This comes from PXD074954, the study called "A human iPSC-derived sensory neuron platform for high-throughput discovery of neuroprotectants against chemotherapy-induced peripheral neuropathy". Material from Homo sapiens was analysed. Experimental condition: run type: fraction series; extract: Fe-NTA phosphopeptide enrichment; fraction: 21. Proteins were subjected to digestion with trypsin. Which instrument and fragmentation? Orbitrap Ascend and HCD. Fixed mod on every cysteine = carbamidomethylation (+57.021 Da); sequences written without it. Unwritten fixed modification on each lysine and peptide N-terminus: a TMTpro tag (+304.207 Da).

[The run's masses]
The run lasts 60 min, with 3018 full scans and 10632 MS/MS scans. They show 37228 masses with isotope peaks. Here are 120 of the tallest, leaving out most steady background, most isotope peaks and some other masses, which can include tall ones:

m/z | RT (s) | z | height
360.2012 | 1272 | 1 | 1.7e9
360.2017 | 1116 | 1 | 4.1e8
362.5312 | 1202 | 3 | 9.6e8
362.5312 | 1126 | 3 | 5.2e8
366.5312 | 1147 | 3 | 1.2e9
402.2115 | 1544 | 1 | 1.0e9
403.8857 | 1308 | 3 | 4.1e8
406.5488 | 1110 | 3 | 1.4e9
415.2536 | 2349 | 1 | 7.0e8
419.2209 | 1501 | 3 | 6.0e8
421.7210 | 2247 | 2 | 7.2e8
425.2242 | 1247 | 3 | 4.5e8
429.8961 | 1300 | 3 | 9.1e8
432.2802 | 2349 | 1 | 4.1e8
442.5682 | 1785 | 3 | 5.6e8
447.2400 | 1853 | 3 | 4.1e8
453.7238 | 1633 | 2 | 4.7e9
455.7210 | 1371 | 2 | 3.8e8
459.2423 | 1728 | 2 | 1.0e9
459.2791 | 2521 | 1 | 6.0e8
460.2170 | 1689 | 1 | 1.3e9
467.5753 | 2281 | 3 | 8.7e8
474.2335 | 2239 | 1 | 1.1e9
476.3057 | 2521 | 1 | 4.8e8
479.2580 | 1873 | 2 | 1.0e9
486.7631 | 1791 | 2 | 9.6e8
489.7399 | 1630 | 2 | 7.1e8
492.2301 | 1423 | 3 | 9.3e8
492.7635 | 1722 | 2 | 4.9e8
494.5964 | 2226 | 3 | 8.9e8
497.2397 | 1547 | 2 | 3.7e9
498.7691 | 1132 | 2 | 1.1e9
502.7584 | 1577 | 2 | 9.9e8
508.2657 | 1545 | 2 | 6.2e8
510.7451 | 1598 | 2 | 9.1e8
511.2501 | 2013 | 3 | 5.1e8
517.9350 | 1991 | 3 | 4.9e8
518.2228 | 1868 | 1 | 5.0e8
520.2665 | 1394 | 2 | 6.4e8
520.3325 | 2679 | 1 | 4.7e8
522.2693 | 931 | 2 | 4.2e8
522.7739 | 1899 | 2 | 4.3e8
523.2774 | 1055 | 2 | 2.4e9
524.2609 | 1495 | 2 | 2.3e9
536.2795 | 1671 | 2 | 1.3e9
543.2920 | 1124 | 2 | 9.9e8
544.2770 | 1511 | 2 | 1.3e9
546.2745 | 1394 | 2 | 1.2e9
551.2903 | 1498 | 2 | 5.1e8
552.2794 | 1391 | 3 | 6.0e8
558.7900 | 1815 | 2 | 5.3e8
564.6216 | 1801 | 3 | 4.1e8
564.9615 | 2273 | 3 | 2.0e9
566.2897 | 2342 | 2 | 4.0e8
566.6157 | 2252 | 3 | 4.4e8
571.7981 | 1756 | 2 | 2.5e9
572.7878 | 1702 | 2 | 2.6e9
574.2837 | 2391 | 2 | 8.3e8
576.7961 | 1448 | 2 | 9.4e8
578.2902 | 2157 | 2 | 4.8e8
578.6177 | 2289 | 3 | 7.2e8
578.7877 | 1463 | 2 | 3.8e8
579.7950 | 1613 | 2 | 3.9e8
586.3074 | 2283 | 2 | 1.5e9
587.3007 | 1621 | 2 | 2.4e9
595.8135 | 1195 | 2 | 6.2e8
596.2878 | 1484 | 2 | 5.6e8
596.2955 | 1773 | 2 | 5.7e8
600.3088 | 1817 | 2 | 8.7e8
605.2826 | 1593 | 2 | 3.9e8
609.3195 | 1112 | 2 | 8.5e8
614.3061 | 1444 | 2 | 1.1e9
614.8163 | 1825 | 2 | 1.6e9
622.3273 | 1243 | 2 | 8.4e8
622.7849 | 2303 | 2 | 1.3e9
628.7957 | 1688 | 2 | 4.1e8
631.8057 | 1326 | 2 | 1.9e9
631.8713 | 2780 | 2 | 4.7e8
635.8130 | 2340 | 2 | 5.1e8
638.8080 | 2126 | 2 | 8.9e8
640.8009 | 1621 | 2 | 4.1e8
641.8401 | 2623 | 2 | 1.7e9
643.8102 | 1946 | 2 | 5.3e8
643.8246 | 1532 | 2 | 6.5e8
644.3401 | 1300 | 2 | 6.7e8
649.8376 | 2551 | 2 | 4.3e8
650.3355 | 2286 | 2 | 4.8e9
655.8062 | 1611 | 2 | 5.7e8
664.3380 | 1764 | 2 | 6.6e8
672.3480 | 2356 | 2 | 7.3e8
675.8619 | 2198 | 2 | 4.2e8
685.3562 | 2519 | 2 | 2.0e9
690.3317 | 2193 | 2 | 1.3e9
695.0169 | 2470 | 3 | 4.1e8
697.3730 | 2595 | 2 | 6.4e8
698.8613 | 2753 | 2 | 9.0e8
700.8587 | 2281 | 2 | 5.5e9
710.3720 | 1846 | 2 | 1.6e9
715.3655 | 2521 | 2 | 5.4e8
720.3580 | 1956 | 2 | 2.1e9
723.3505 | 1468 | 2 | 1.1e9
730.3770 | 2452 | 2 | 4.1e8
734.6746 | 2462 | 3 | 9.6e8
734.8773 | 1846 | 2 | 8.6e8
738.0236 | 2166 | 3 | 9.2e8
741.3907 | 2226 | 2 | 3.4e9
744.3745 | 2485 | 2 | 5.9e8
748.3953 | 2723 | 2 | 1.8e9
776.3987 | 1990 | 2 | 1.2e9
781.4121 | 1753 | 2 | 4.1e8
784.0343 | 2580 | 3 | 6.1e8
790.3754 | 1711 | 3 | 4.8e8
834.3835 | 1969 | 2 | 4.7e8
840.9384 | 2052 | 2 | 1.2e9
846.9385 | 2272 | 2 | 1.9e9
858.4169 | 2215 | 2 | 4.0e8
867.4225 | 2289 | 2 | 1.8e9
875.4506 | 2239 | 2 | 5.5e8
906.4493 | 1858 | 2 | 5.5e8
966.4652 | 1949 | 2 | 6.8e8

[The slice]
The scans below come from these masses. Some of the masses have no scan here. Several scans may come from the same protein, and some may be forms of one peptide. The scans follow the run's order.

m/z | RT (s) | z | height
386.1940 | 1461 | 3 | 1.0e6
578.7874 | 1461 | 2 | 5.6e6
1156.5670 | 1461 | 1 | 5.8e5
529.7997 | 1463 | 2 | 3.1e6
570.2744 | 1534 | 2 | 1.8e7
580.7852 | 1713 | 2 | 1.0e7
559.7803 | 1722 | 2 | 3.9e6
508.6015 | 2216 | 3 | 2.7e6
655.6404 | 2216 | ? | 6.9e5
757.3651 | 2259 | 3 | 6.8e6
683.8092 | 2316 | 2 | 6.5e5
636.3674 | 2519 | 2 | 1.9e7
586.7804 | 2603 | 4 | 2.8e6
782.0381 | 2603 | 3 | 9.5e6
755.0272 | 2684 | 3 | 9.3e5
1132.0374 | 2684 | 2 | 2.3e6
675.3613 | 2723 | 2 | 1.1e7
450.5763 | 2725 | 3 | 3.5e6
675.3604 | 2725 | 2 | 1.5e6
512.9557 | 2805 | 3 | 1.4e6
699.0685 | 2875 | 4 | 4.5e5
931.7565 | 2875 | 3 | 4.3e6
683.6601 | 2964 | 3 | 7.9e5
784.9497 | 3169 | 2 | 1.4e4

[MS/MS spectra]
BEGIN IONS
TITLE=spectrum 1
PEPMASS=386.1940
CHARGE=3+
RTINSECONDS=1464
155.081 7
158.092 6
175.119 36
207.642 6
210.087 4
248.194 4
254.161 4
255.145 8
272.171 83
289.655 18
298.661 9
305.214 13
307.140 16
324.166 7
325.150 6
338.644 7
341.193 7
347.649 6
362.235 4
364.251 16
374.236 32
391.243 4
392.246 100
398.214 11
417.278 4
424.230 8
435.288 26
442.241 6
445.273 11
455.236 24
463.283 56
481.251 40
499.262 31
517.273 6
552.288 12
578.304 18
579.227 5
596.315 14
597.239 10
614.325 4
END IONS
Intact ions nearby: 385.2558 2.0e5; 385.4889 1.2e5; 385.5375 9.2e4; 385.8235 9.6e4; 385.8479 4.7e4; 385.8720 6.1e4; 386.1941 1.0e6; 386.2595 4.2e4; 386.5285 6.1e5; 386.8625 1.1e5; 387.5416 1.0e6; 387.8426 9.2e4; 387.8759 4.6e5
Ions assigned: b1 (392.25) | y2 (272.17) | b2 (463.28) | y1 (175.12) | y5-H3PO4 (499.26) | a2 (435.29) | a1 (364.25) | y6-H3PO4 (596.32) | intact tag (305.21) | b2-H2O (445.27) | y5 (597.24) | y6-H3PO4++ (298.66) | y2-NH3 (255.15) | internal PG (155.08) | y6-H2O++ (338.64) | y3-H3PO4 (341.19) | y4-H3PO4 (442.24) | y6++ (347.65) | y1-NH3 (158.09) | y5-H2O (579.23) | y2-H2O (254.16)
Best match: SAPGTS(+79.97)PR
Posterior probability: 0.98
Source protein: Protein ENL (MLLT1, Q03111)

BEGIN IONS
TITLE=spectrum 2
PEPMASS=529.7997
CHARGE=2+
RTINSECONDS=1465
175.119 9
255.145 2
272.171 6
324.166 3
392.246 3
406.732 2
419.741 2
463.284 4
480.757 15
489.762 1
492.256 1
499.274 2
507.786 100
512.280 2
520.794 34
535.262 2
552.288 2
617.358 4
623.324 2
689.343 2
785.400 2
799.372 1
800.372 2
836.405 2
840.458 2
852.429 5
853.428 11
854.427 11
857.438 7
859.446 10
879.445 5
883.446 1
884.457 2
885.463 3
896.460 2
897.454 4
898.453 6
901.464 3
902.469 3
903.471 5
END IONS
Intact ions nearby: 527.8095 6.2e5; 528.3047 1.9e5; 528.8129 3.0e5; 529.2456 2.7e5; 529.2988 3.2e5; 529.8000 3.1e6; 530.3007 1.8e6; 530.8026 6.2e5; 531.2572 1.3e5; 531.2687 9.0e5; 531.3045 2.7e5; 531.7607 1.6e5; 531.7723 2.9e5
Compared with scan 1, this peptide measures about 97.98 Da lighter. Recurring here: scan 1's b1, b2, y1 and y2.
Ions assigned: precursor-H2O++ (520.79) | y1 (175.12) | y2 (272.17) | b2 (463.28) | b4 (617.36) | y3-NH3 (324.17) | b1 (392.25) | y2-NH3 (255.15)
Best match: SAPGTS(-18.01)PR
Posterior probability: 0.70
Close rivals: SAPGT(-18.01)SPR (0.05)
Same sequence; the site is what is uncertain.
Source protein: Protein ENL (MLLT1, Q03111), if the peptide is right

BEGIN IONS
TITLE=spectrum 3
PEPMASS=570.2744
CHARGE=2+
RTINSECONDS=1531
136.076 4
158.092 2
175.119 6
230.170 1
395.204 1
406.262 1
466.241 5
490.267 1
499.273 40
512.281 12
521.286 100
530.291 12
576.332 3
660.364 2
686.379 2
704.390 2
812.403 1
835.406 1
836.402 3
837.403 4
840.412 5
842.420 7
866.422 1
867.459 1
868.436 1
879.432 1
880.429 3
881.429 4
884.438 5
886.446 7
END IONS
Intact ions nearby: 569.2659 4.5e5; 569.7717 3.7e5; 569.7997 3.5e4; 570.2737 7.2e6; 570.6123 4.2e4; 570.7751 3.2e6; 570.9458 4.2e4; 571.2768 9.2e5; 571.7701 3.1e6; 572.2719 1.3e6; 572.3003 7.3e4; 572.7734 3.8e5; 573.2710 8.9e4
Ions assigned: precursor-H3PO4++ (521.29) | y1 (175.12) | y4 (466.24) | imm(Y) (136.08) | b3-H3PO4 (576.33) | y1-NH3 (158.09) | b5-H3PO4 (704.39) | b6-H3PO4 (867.46) | b1 (406.26) | y3 (395.20)
Best match: TTS(+79.97)AGYR
Posterior probability: 0.60
Close rivals: TT(+79.97)SAGYR (0.35)
Same sequence; the site is what is uncertain.
Source protein: Ciliary microtubule inner protein 5 (CIMIP5, Q96LR7)

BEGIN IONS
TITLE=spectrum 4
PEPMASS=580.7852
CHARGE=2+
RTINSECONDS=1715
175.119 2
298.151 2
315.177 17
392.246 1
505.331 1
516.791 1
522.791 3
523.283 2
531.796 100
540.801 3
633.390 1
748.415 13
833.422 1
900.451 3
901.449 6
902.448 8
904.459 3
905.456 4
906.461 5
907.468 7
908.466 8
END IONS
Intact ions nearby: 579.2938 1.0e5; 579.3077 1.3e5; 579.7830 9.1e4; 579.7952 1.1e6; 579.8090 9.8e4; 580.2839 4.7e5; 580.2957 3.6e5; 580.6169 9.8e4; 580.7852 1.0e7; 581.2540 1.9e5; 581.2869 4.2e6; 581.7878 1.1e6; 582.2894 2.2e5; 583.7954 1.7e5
Ions assigned: precursor-H3PO4++ (531.80) | y3-H3PO4 (315.18) | b4 (748.42) | y1 (175.12) | b3 (633.39) | b1 (392.25) | b2 (505.33)
Best match: SLQDGT(+79.97)R
Posterior probability: 0.40
Close rivals: SLQDAS(+79.97)R (0.35)
The fragments do not clearly separate these candidates.

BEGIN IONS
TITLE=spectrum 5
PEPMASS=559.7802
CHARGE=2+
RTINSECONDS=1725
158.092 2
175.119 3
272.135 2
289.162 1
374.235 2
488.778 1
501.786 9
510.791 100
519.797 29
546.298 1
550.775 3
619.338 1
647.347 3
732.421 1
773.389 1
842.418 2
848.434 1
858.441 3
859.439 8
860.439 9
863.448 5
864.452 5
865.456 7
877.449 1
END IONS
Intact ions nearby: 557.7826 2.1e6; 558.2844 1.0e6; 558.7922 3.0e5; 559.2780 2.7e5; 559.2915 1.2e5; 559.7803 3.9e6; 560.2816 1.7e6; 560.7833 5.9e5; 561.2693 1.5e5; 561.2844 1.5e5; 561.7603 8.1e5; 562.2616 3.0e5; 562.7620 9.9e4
Ions assigned: precursor-H3PO4++ (510.79) | y7 (647.35) | precursor-H2O++ (550.78) | y1 (175.12) | y1-NH3 (158.09) | y3-NH3 (272.14) | b5-H3PO4 (732.42) | y6 (546.30) | y3 (289.16) | b4-H3PO4 (619.34)
Best match: S(+79.97)TGSLGGR
Posterior probability: 0.98
Source protein: Leucine zipper putative tumor suppressor 2 (LZTS2, Q9BRK4)

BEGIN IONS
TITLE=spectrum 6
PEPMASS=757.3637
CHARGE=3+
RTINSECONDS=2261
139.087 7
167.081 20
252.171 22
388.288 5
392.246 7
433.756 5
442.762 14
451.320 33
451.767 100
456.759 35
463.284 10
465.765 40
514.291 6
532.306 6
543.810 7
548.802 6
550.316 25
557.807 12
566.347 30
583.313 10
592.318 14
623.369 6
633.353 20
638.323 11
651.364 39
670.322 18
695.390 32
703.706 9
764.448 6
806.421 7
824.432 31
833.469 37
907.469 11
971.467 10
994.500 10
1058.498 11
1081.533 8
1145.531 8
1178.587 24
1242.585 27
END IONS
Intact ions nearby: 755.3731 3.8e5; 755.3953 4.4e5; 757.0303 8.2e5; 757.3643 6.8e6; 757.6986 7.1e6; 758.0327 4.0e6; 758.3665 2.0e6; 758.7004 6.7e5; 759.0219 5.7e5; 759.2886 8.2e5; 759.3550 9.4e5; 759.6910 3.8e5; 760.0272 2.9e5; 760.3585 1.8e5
Ions assigned: b4 (651.36) | b6-H3PO4 (833.47) | y1 (451.32) | y3 (695.39) | y4 (824.43) | y2 (566.35) | y8 (1242.59) | b3 (550.32) | y8-CH4SO (1178.59) | b4-H2O (633.35) | y9++ (670.32) | y6 (1058.50) | y9-CH4SO++ (638.32) | y5-CH4SO (907.47) | b2 (463.28) | y5 (971.47) | y6-CH4SO (994.50) | y7 (1145.53) | y7-CH4SO (1081.53) | y4-H2O (806.42) | b1 (392.25) | b5 (764.45) | b3-H2O (532.31) | a4 (623.37)
Best match: SASTIS(+79.97)PPSSM(+15.99)EEDK
Posterior probability: 0.99
Source protein: Microtubule-associated protein 1B (MAP1B, P46821)

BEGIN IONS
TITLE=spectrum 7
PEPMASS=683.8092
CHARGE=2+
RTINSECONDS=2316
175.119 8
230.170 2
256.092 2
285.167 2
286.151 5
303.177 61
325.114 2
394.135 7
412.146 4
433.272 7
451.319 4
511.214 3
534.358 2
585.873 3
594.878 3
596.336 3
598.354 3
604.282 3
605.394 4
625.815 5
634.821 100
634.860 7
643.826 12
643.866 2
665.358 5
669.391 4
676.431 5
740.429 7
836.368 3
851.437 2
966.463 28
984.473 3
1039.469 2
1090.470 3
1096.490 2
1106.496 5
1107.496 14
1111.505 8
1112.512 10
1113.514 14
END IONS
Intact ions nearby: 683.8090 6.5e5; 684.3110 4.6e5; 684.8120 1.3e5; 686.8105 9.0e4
Ions assigned: precursor-H3PO4++ (634.82) | y2 (303.18) | b5-H3PO4 (966.46) | y1 (175.12) | b1 (433.27) | y2-NH3 (286.15) | b3-H3PO4 (665.36) | y6-H3PO4 (836.37) | b2 (596.34) | y4 (604.28) | b4-H3PO4 (851.44) | y2-H2O (285.17)
Best match: QYS(+79.97)WDQR
Posterior probability: 0.99
Source protein: Protein XRP2 (RP2, O75695)

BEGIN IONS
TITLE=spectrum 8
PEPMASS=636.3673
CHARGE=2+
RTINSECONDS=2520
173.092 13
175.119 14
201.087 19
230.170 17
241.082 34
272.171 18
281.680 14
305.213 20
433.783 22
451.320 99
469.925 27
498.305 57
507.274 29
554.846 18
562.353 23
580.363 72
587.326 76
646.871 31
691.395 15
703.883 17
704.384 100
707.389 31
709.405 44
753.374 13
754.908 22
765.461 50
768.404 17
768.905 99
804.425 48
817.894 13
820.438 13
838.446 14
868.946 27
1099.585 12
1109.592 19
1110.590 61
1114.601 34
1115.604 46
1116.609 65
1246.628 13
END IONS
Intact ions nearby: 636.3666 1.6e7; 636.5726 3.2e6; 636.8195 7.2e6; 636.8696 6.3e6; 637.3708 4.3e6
Ions assigned: y7 (765.46) | b4 (707.39) | b2 (507.27) | intact tag (305.21) | y2 (272.17) | y1 (175.12)
Best match: SDISPLT(-18.01)PR
Posterior probability: 0.35
Source protein: Microtubule-associated protein 1B (MAP1B, P46821), if the peptide is right

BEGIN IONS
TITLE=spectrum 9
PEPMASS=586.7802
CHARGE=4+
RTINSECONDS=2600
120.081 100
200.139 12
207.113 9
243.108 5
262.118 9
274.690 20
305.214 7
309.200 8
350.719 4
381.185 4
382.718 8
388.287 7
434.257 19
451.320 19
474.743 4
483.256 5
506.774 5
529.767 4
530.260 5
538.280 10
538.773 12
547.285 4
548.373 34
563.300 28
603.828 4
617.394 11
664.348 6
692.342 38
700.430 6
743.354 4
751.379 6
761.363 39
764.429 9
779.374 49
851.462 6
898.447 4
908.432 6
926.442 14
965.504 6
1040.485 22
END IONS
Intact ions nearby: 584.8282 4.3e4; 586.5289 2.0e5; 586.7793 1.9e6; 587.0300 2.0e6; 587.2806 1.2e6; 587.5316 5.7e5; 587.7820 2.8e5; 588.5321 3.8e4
Ions assigned: imm(F) (120.08) | b4 (779.37) | b4-H2O (761.36) | b3 (692.34) | y2 (548.37) | b2 (563.30) | b6 (1040.49) | y2++ (274.69) | y1 (451.32) | b1 (434.26) | b5 (926.44) | y3-H3PO4 (617.39) | internal FN (262.12) | y4-H3PO4 (764.43) | y4-H3PO4++ (382.72) | y3-H3PO4++ (309.20) | intact tag (305.21) | a4 (751.38) | y6-H3PO4 (965.50) | b5-H2O (908.43) | a3 (664.35) | y5-H3PO4 (851.46) | y6-H3PO4++ (483.26) | internal QN (243.11) | y7-H3PO4++ (547.29) | y8-H3PO4++ (603.83) | a5 (898.45)
Best match: EEESFNIQNSM(+15.99)S(+79.97)PK
Posterior probability: 0.99
Source protein: Chondroitin sulfate proteoglycan 5 (CSPG5, O95196)

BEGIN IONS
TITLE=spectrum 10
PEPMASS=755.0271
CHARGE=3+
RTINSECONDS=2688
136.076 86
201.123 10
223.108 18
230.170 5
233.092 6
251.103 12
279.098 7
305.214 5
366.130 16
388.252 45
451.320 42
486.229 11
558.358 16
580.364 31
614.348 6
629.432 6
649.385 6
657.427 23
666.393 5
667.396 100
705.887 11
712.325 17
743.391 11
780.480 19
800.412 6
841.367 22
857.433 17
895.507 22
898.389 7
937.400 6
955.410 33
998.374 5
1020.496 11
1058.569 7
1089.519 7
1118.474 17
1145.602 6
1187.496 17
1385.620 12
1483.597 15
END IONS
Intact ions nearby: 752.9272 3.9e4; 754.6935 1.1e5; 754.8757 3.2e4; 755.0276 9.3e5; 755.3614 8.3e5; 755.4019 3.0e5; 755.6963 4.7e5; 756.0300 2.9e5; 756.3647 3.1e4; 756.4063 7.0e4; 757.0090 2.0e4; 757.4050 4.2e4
Ions assigned: y3 (667.40) | imm(Y) (136.08) | y1 (451.32) | b6 (955.41) | y2 (580.36) | b4 (841.37) | y5 (895.51) | y4 (780.48) | internal YS-CO (223.11) | b7 (1118.47) | b8-H2O (1187.50) | b3 (712.33) | b6-H3PO4 (857.43) | internal SYD (366.13) | b10 (1483.60) | internal YS (251.10) | b10-H3PO4 (1385.62) | b4-H3PO4 (743.39) | b1 (486.23) | b7-H3PO4 (1020.50) | internal IS (201.12) | b5 (898.39) | internal YD (279.10) | y6 (1058.57) | y3-H2O (649.39) | internal YS-H2O (233.09) | b5-H3PO4 (800.41) | b6-H2O (937.40) | b3-H3PO4 (614.35) | y7 (1145.60) | intact tag (305.21)
Best match: T(+79.97)PEEGGYSYDISEK
Posterior probability: 0.99
Source protein: Microtubule-associated protein 1B (MAP1B, P46821)

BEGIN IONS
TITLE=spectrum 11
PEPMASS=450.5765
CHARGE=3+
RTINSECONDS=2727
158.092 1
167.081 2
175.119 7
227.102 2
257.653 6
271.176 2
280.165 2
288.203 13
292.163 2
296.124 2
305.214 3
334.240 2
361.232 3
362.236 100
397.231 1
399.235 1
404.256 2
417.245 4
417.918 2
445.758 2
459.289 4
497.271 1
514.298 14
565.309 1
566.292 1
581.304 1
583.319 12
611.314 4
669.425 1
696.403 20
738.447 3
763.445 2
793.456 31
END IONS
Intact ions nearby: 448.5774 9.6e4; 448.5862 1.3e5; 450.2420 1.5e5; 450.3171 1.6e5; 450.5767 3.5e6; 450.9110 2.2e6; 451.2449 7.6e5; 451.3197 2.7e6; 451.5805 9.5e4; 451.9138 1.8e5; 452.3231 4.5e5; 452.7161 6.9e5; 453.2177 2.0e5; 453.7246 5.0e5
Ions assigned: b1 (362.24) | y7-H3PO4 (793.46) | y6-H3PO4 (696.40) | y4 (514.30) | y2 (288.20) | y5-H3PO4 (583.32) | y1 (175.12) | y4++ (257.65) | b2 (459.29) | y3 (417.25) | b5-H3PO4 (738.45) | intact tag (305.21) | a1 (334.24) | y8-H3PO4++ (445.76) | y2-NH3 (271.18) | internal PE (227.10) | y5-H3PO4++ (292.16) | precursor-H3PO4+++ (417.92) | y1-NH3 (158.09) | y3-H2O (399.24) | y7-H3PO4++ (397.23) | b4 (669.43) | y4-NH3 (497.27)
Best match: GPPLS(+79.97)PEIR
Posterior probability: 0.99
Source protein: Chromosome alignment-maintaining phosphoprotein 1 (CHAMP1, Q96JM3)

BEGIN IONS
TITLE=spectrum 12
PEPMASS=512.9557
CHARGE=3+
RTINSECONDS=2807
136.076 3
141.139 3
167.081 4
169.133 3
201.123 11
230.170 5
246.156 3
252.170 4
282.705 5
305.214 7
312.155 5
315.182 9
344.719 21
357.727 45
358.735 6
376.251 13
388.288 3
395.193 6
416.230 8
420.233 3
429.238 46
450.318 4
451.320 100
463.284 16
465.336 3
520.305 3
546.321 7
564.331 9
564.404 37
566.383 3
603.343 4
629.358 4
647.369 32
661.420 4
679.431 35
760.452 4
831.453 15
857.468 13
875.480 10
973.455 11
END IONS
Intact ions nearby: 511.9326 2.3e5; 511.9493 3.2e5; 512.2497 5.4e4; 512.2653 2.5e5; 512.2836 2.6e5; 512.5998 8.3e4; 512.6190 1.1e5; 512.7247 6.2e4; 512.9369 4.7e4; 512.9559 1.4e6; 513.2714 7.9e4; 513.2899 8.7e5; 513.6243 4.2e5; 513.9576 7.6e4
Ions assigned: y1 (451.32) | y2 (564.40) | y3 (679.43) | b4-H3PO4 (647.37) | b2 (463.28) | b1 (376.25) | b6 (973.46) | b6-H3PO4 (875.48) | b3 (564.33) | b3-H2O (546.32) | intact tag (305.21) | y2++ (282.71) | b5-H3PO4 (760.45) | y3-H2O (661.42)
Best match: ASTT(+79.97)LDIK
Posterior probability: 0.90
Close rivals: AST(+79.97)TLDIK (0.05)
Same sequence; the site is what is uncertain.
Source protein: Microtubule-associated protein 1B (MAP1B, P46821)

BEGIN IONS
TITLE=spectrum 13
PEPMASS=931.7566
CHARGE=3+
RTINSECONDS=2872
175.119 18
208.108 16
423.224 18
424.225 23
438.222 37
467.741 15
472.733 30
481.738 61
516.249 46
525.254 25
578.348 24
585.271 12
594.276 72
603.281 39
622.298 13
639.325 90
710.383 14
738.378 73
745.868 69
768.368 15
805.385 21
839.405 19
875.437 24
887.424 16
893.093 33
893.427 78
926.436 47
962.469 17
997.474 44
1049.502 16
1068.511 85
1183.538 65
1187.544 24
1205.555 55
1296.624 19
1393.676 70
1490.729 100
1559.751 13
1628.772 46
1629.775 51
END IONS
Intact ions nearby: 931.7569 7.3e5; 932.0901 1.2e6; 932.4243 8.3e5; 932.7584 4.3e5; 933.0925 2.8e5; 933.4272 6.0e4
Ions assigned: y14 (1490.73) | y5 (639.33) | y10 (1068.51) | b4 (738.38) | y13 (1393.68) | y14++ (745.87) | y11 (1183.54) | b6++ (481.74) | b9-H3PO4 (1205.56) | y8 (926.44) | b7-H2O++ (516.25) | y9 (997.47) | b9-H3PO4++ (603.28) | b5++ (438.22) | b6-H2O++ (472.73) | b7++ (525.25) | b5 (875.44) | b21-H3PO4++ (1187.54) | b3 (578.35) | y7 (839.41) | y12 (1296.62) | internal PPID (423.22) | y1 (175.12) | b6 (962.47) | b7 (1049.50) | y6 (768.37) | a4 (710.38) | y5-NH3 (622.30) | y15-H3PO4 (1559.75)
Best match: TATCHSSSS(+79.97)PPIDAASAEPYGFR
Posterior probability: 0.90
Close rivals: TATCHSSS(+79.97)SPPIDAASAEPYGFR (0.05)
Same sequence; the site is what is uncertain.
Source protein: Microtubule-associated protein 1B (MAP1B, P46821)

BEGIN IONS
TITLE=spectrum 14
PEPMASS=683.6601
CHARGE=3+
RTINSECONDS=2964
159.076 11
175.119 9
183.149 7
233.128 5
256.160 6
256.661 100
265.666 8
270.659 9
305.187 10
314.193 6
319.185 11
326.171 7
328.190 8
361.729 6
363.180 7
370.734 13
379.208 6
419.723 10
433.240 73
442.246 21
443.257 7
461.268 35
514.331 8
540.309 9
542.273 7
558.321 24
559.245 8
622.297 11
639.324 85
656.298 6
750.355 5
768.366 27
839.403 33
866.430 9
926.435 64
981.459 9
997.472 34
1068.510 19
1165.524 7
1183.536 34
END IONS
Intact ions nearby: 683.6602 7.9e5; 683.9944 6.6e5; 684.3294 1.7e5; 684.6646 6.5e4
Relative to scan 13, the neutral mass is about 744.29 Da lighter. Recurring here: that scan's y1, y5, y6, y7, y8, y9, y10 and y11.
Ions assigned: y5 (639.32) | y8 (926.44) | b2-H3PO4 (461.27) | y9 (997.47) | y11 (1183.54) | y7 (839.40) | y6 (768.37) | b3-H3PO4 (558.32) | y10 (1068.51) | y5-NH3 (622.30) | internal AS (159.08) | y1 (175.12) | b6 (981.46) | b5 (866.43) | b2 (559.25) | y11-H2O (1165.52) | internal PID (326.17) | y4 (542.27) | b3 (656.30) | y3 (379.21) | y6-H2O (750.36)
Best match: SS(+79.97)PPIDAASAEPYGFR
Posterior probability: 0.75
Close rivals: S(+79.97)SPPIDAASAEPYGFR (0.25)
Same sequence; the site is what is uncertain.
Source protein: Microtubule-associated protein 1B (MAP1B, P46821)

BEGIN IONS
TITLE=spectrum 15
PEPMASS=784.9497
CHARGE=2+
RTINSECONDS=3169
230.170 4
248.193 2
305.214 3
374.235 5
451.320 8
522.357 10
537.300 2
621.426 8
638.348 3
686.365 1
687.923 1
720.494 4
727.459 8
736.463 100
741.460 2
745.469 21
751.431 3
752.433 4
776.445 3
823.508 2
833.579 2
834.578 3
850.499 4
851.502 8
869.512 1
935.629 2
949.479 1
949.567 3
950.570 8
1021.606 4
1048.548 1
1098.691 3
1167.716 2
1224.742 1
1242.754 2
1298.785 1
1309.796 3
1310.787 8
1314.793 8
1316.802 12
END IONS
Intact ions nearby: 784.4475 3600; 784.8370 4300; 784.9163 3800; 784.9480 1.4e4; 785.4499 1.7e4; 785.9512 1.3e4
Ions assigned: y2 (522.36) | y3 (621.43) | y1 (451.32) | b5-H3PO4 (850.50) | y4 (720.49) | b4-H3PO4 (751.43) | intact tag (305.21) | b3-H3PO4 (638.35) | precursor-NH3++ (776.45) | b6-H3PO4 (949.57) | y5 (833.58) | b2-H3PO4 (537.30)
Best match: S(+79.97)YTLVVAK
Posterior probability: 0.95
Source protein: Band 4.1-like protein 2 (EPB41L2, O43491)

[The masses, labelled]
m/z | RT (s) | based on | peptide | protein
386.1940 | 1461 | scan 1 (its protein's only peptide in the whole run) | SAPGTS(+79.97)PR | MLLT1 (rests on one peptide)
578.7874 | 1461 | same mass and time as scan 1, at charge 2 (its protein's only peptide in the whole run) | SAPGTS(+79.97)PR | MLLT1 (rests on one peptide)
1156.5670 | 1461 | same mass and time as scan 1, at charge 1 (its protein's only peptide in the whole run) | SAPGTS(+79.97)PR | MLLT1 (rests on one peptide)
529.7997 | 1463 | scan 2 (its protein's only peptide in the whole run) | SAPGTS(-18.01)PR (uncertain) | MLLT1, if the peptide is right (rests on one peptide)
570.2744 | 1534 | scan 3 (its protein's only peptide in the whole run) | TTS(+79.97)AGYR (site uncertain) | CIMIP5 (rests on one peptide)
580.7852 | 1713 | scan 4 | SLQDGT(+79.97)R (only a guess) | -
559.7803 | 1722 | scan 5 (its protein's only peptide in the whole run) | S(+79.97)TGSLGGR | LZTS2 (rests on one peptide)
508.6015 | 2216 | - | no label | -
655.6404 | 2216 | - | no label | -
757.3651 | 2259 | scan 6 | SASTIS(+79.97)PPSSM(+15.99)EEDK | MAP1B
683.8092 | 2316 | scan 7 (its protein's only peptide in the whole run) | QYS(+79.97)WDQR | RP2 (rests on one peptide)
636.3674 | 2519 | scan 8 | SDISPLT(-18.01)PR (only a guess) | MAP1B, if the peptide is right
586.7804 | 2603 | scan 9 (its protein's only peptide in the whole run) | EEESFNIQNSM(+15.99)S(+79.97)PK | CSPG5 (rests on one peptide)
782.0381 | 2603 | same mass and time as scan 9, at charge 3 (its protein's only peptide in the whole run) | EEESFNIQNSM(+15.99)S(+79.97)PK | CSPG5 (rests on one peptide)
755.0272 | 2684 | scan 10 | T(+79.97)PEEGGYSYDISEK | MAP1B
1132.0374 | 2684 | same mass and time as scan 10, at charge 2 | T(+79.97)PEEGGYSYDISEK | MAP1B
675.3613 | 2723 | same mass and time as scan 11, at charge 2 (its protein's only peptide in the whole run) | GPPLS(+79.97)PEIR | CHAMP1 (rests on one peptide)
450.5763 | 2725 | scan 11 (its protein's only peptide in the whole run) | GPPLS(+79.97)PEIR | CHAMP1 (rests on one peptide)
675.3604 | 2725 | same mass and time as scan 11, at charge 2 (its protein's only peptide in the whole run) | GPPLS(+79.97)PEIR | CHAMP1 (rests on one peptide)
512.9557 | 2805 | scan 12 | ASTT(+79.97)LDIK (site uncertain) | MAP1B
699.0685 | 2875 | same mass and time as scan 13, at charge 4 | TATCHSSSS(+79.97)PPIDAASAEPYGFR (site uncertain) | MAP1B
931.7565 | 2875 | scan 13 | TATCHSSSS(+79.97)PPIDAASAEPYGFR (site uncertain) | MAP1B
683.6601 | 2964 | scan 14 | SS(+79.97)PPIDAASAEPYGFR (site uncertain) | MAP1B
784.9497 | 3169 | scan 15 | S(+79.97)YTLVVAK | EPB41L2

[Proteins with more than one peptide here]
- Scans 6, 10, 12, 13 and 14: 5 peptides of Microtubule-associated protein 1B (MAP1B, P46821). These scans cover residues 1203-1217, 1233-1240, 1811-1833 and 1949-1962 of its 2468 residues. Scan 8 may belong here too.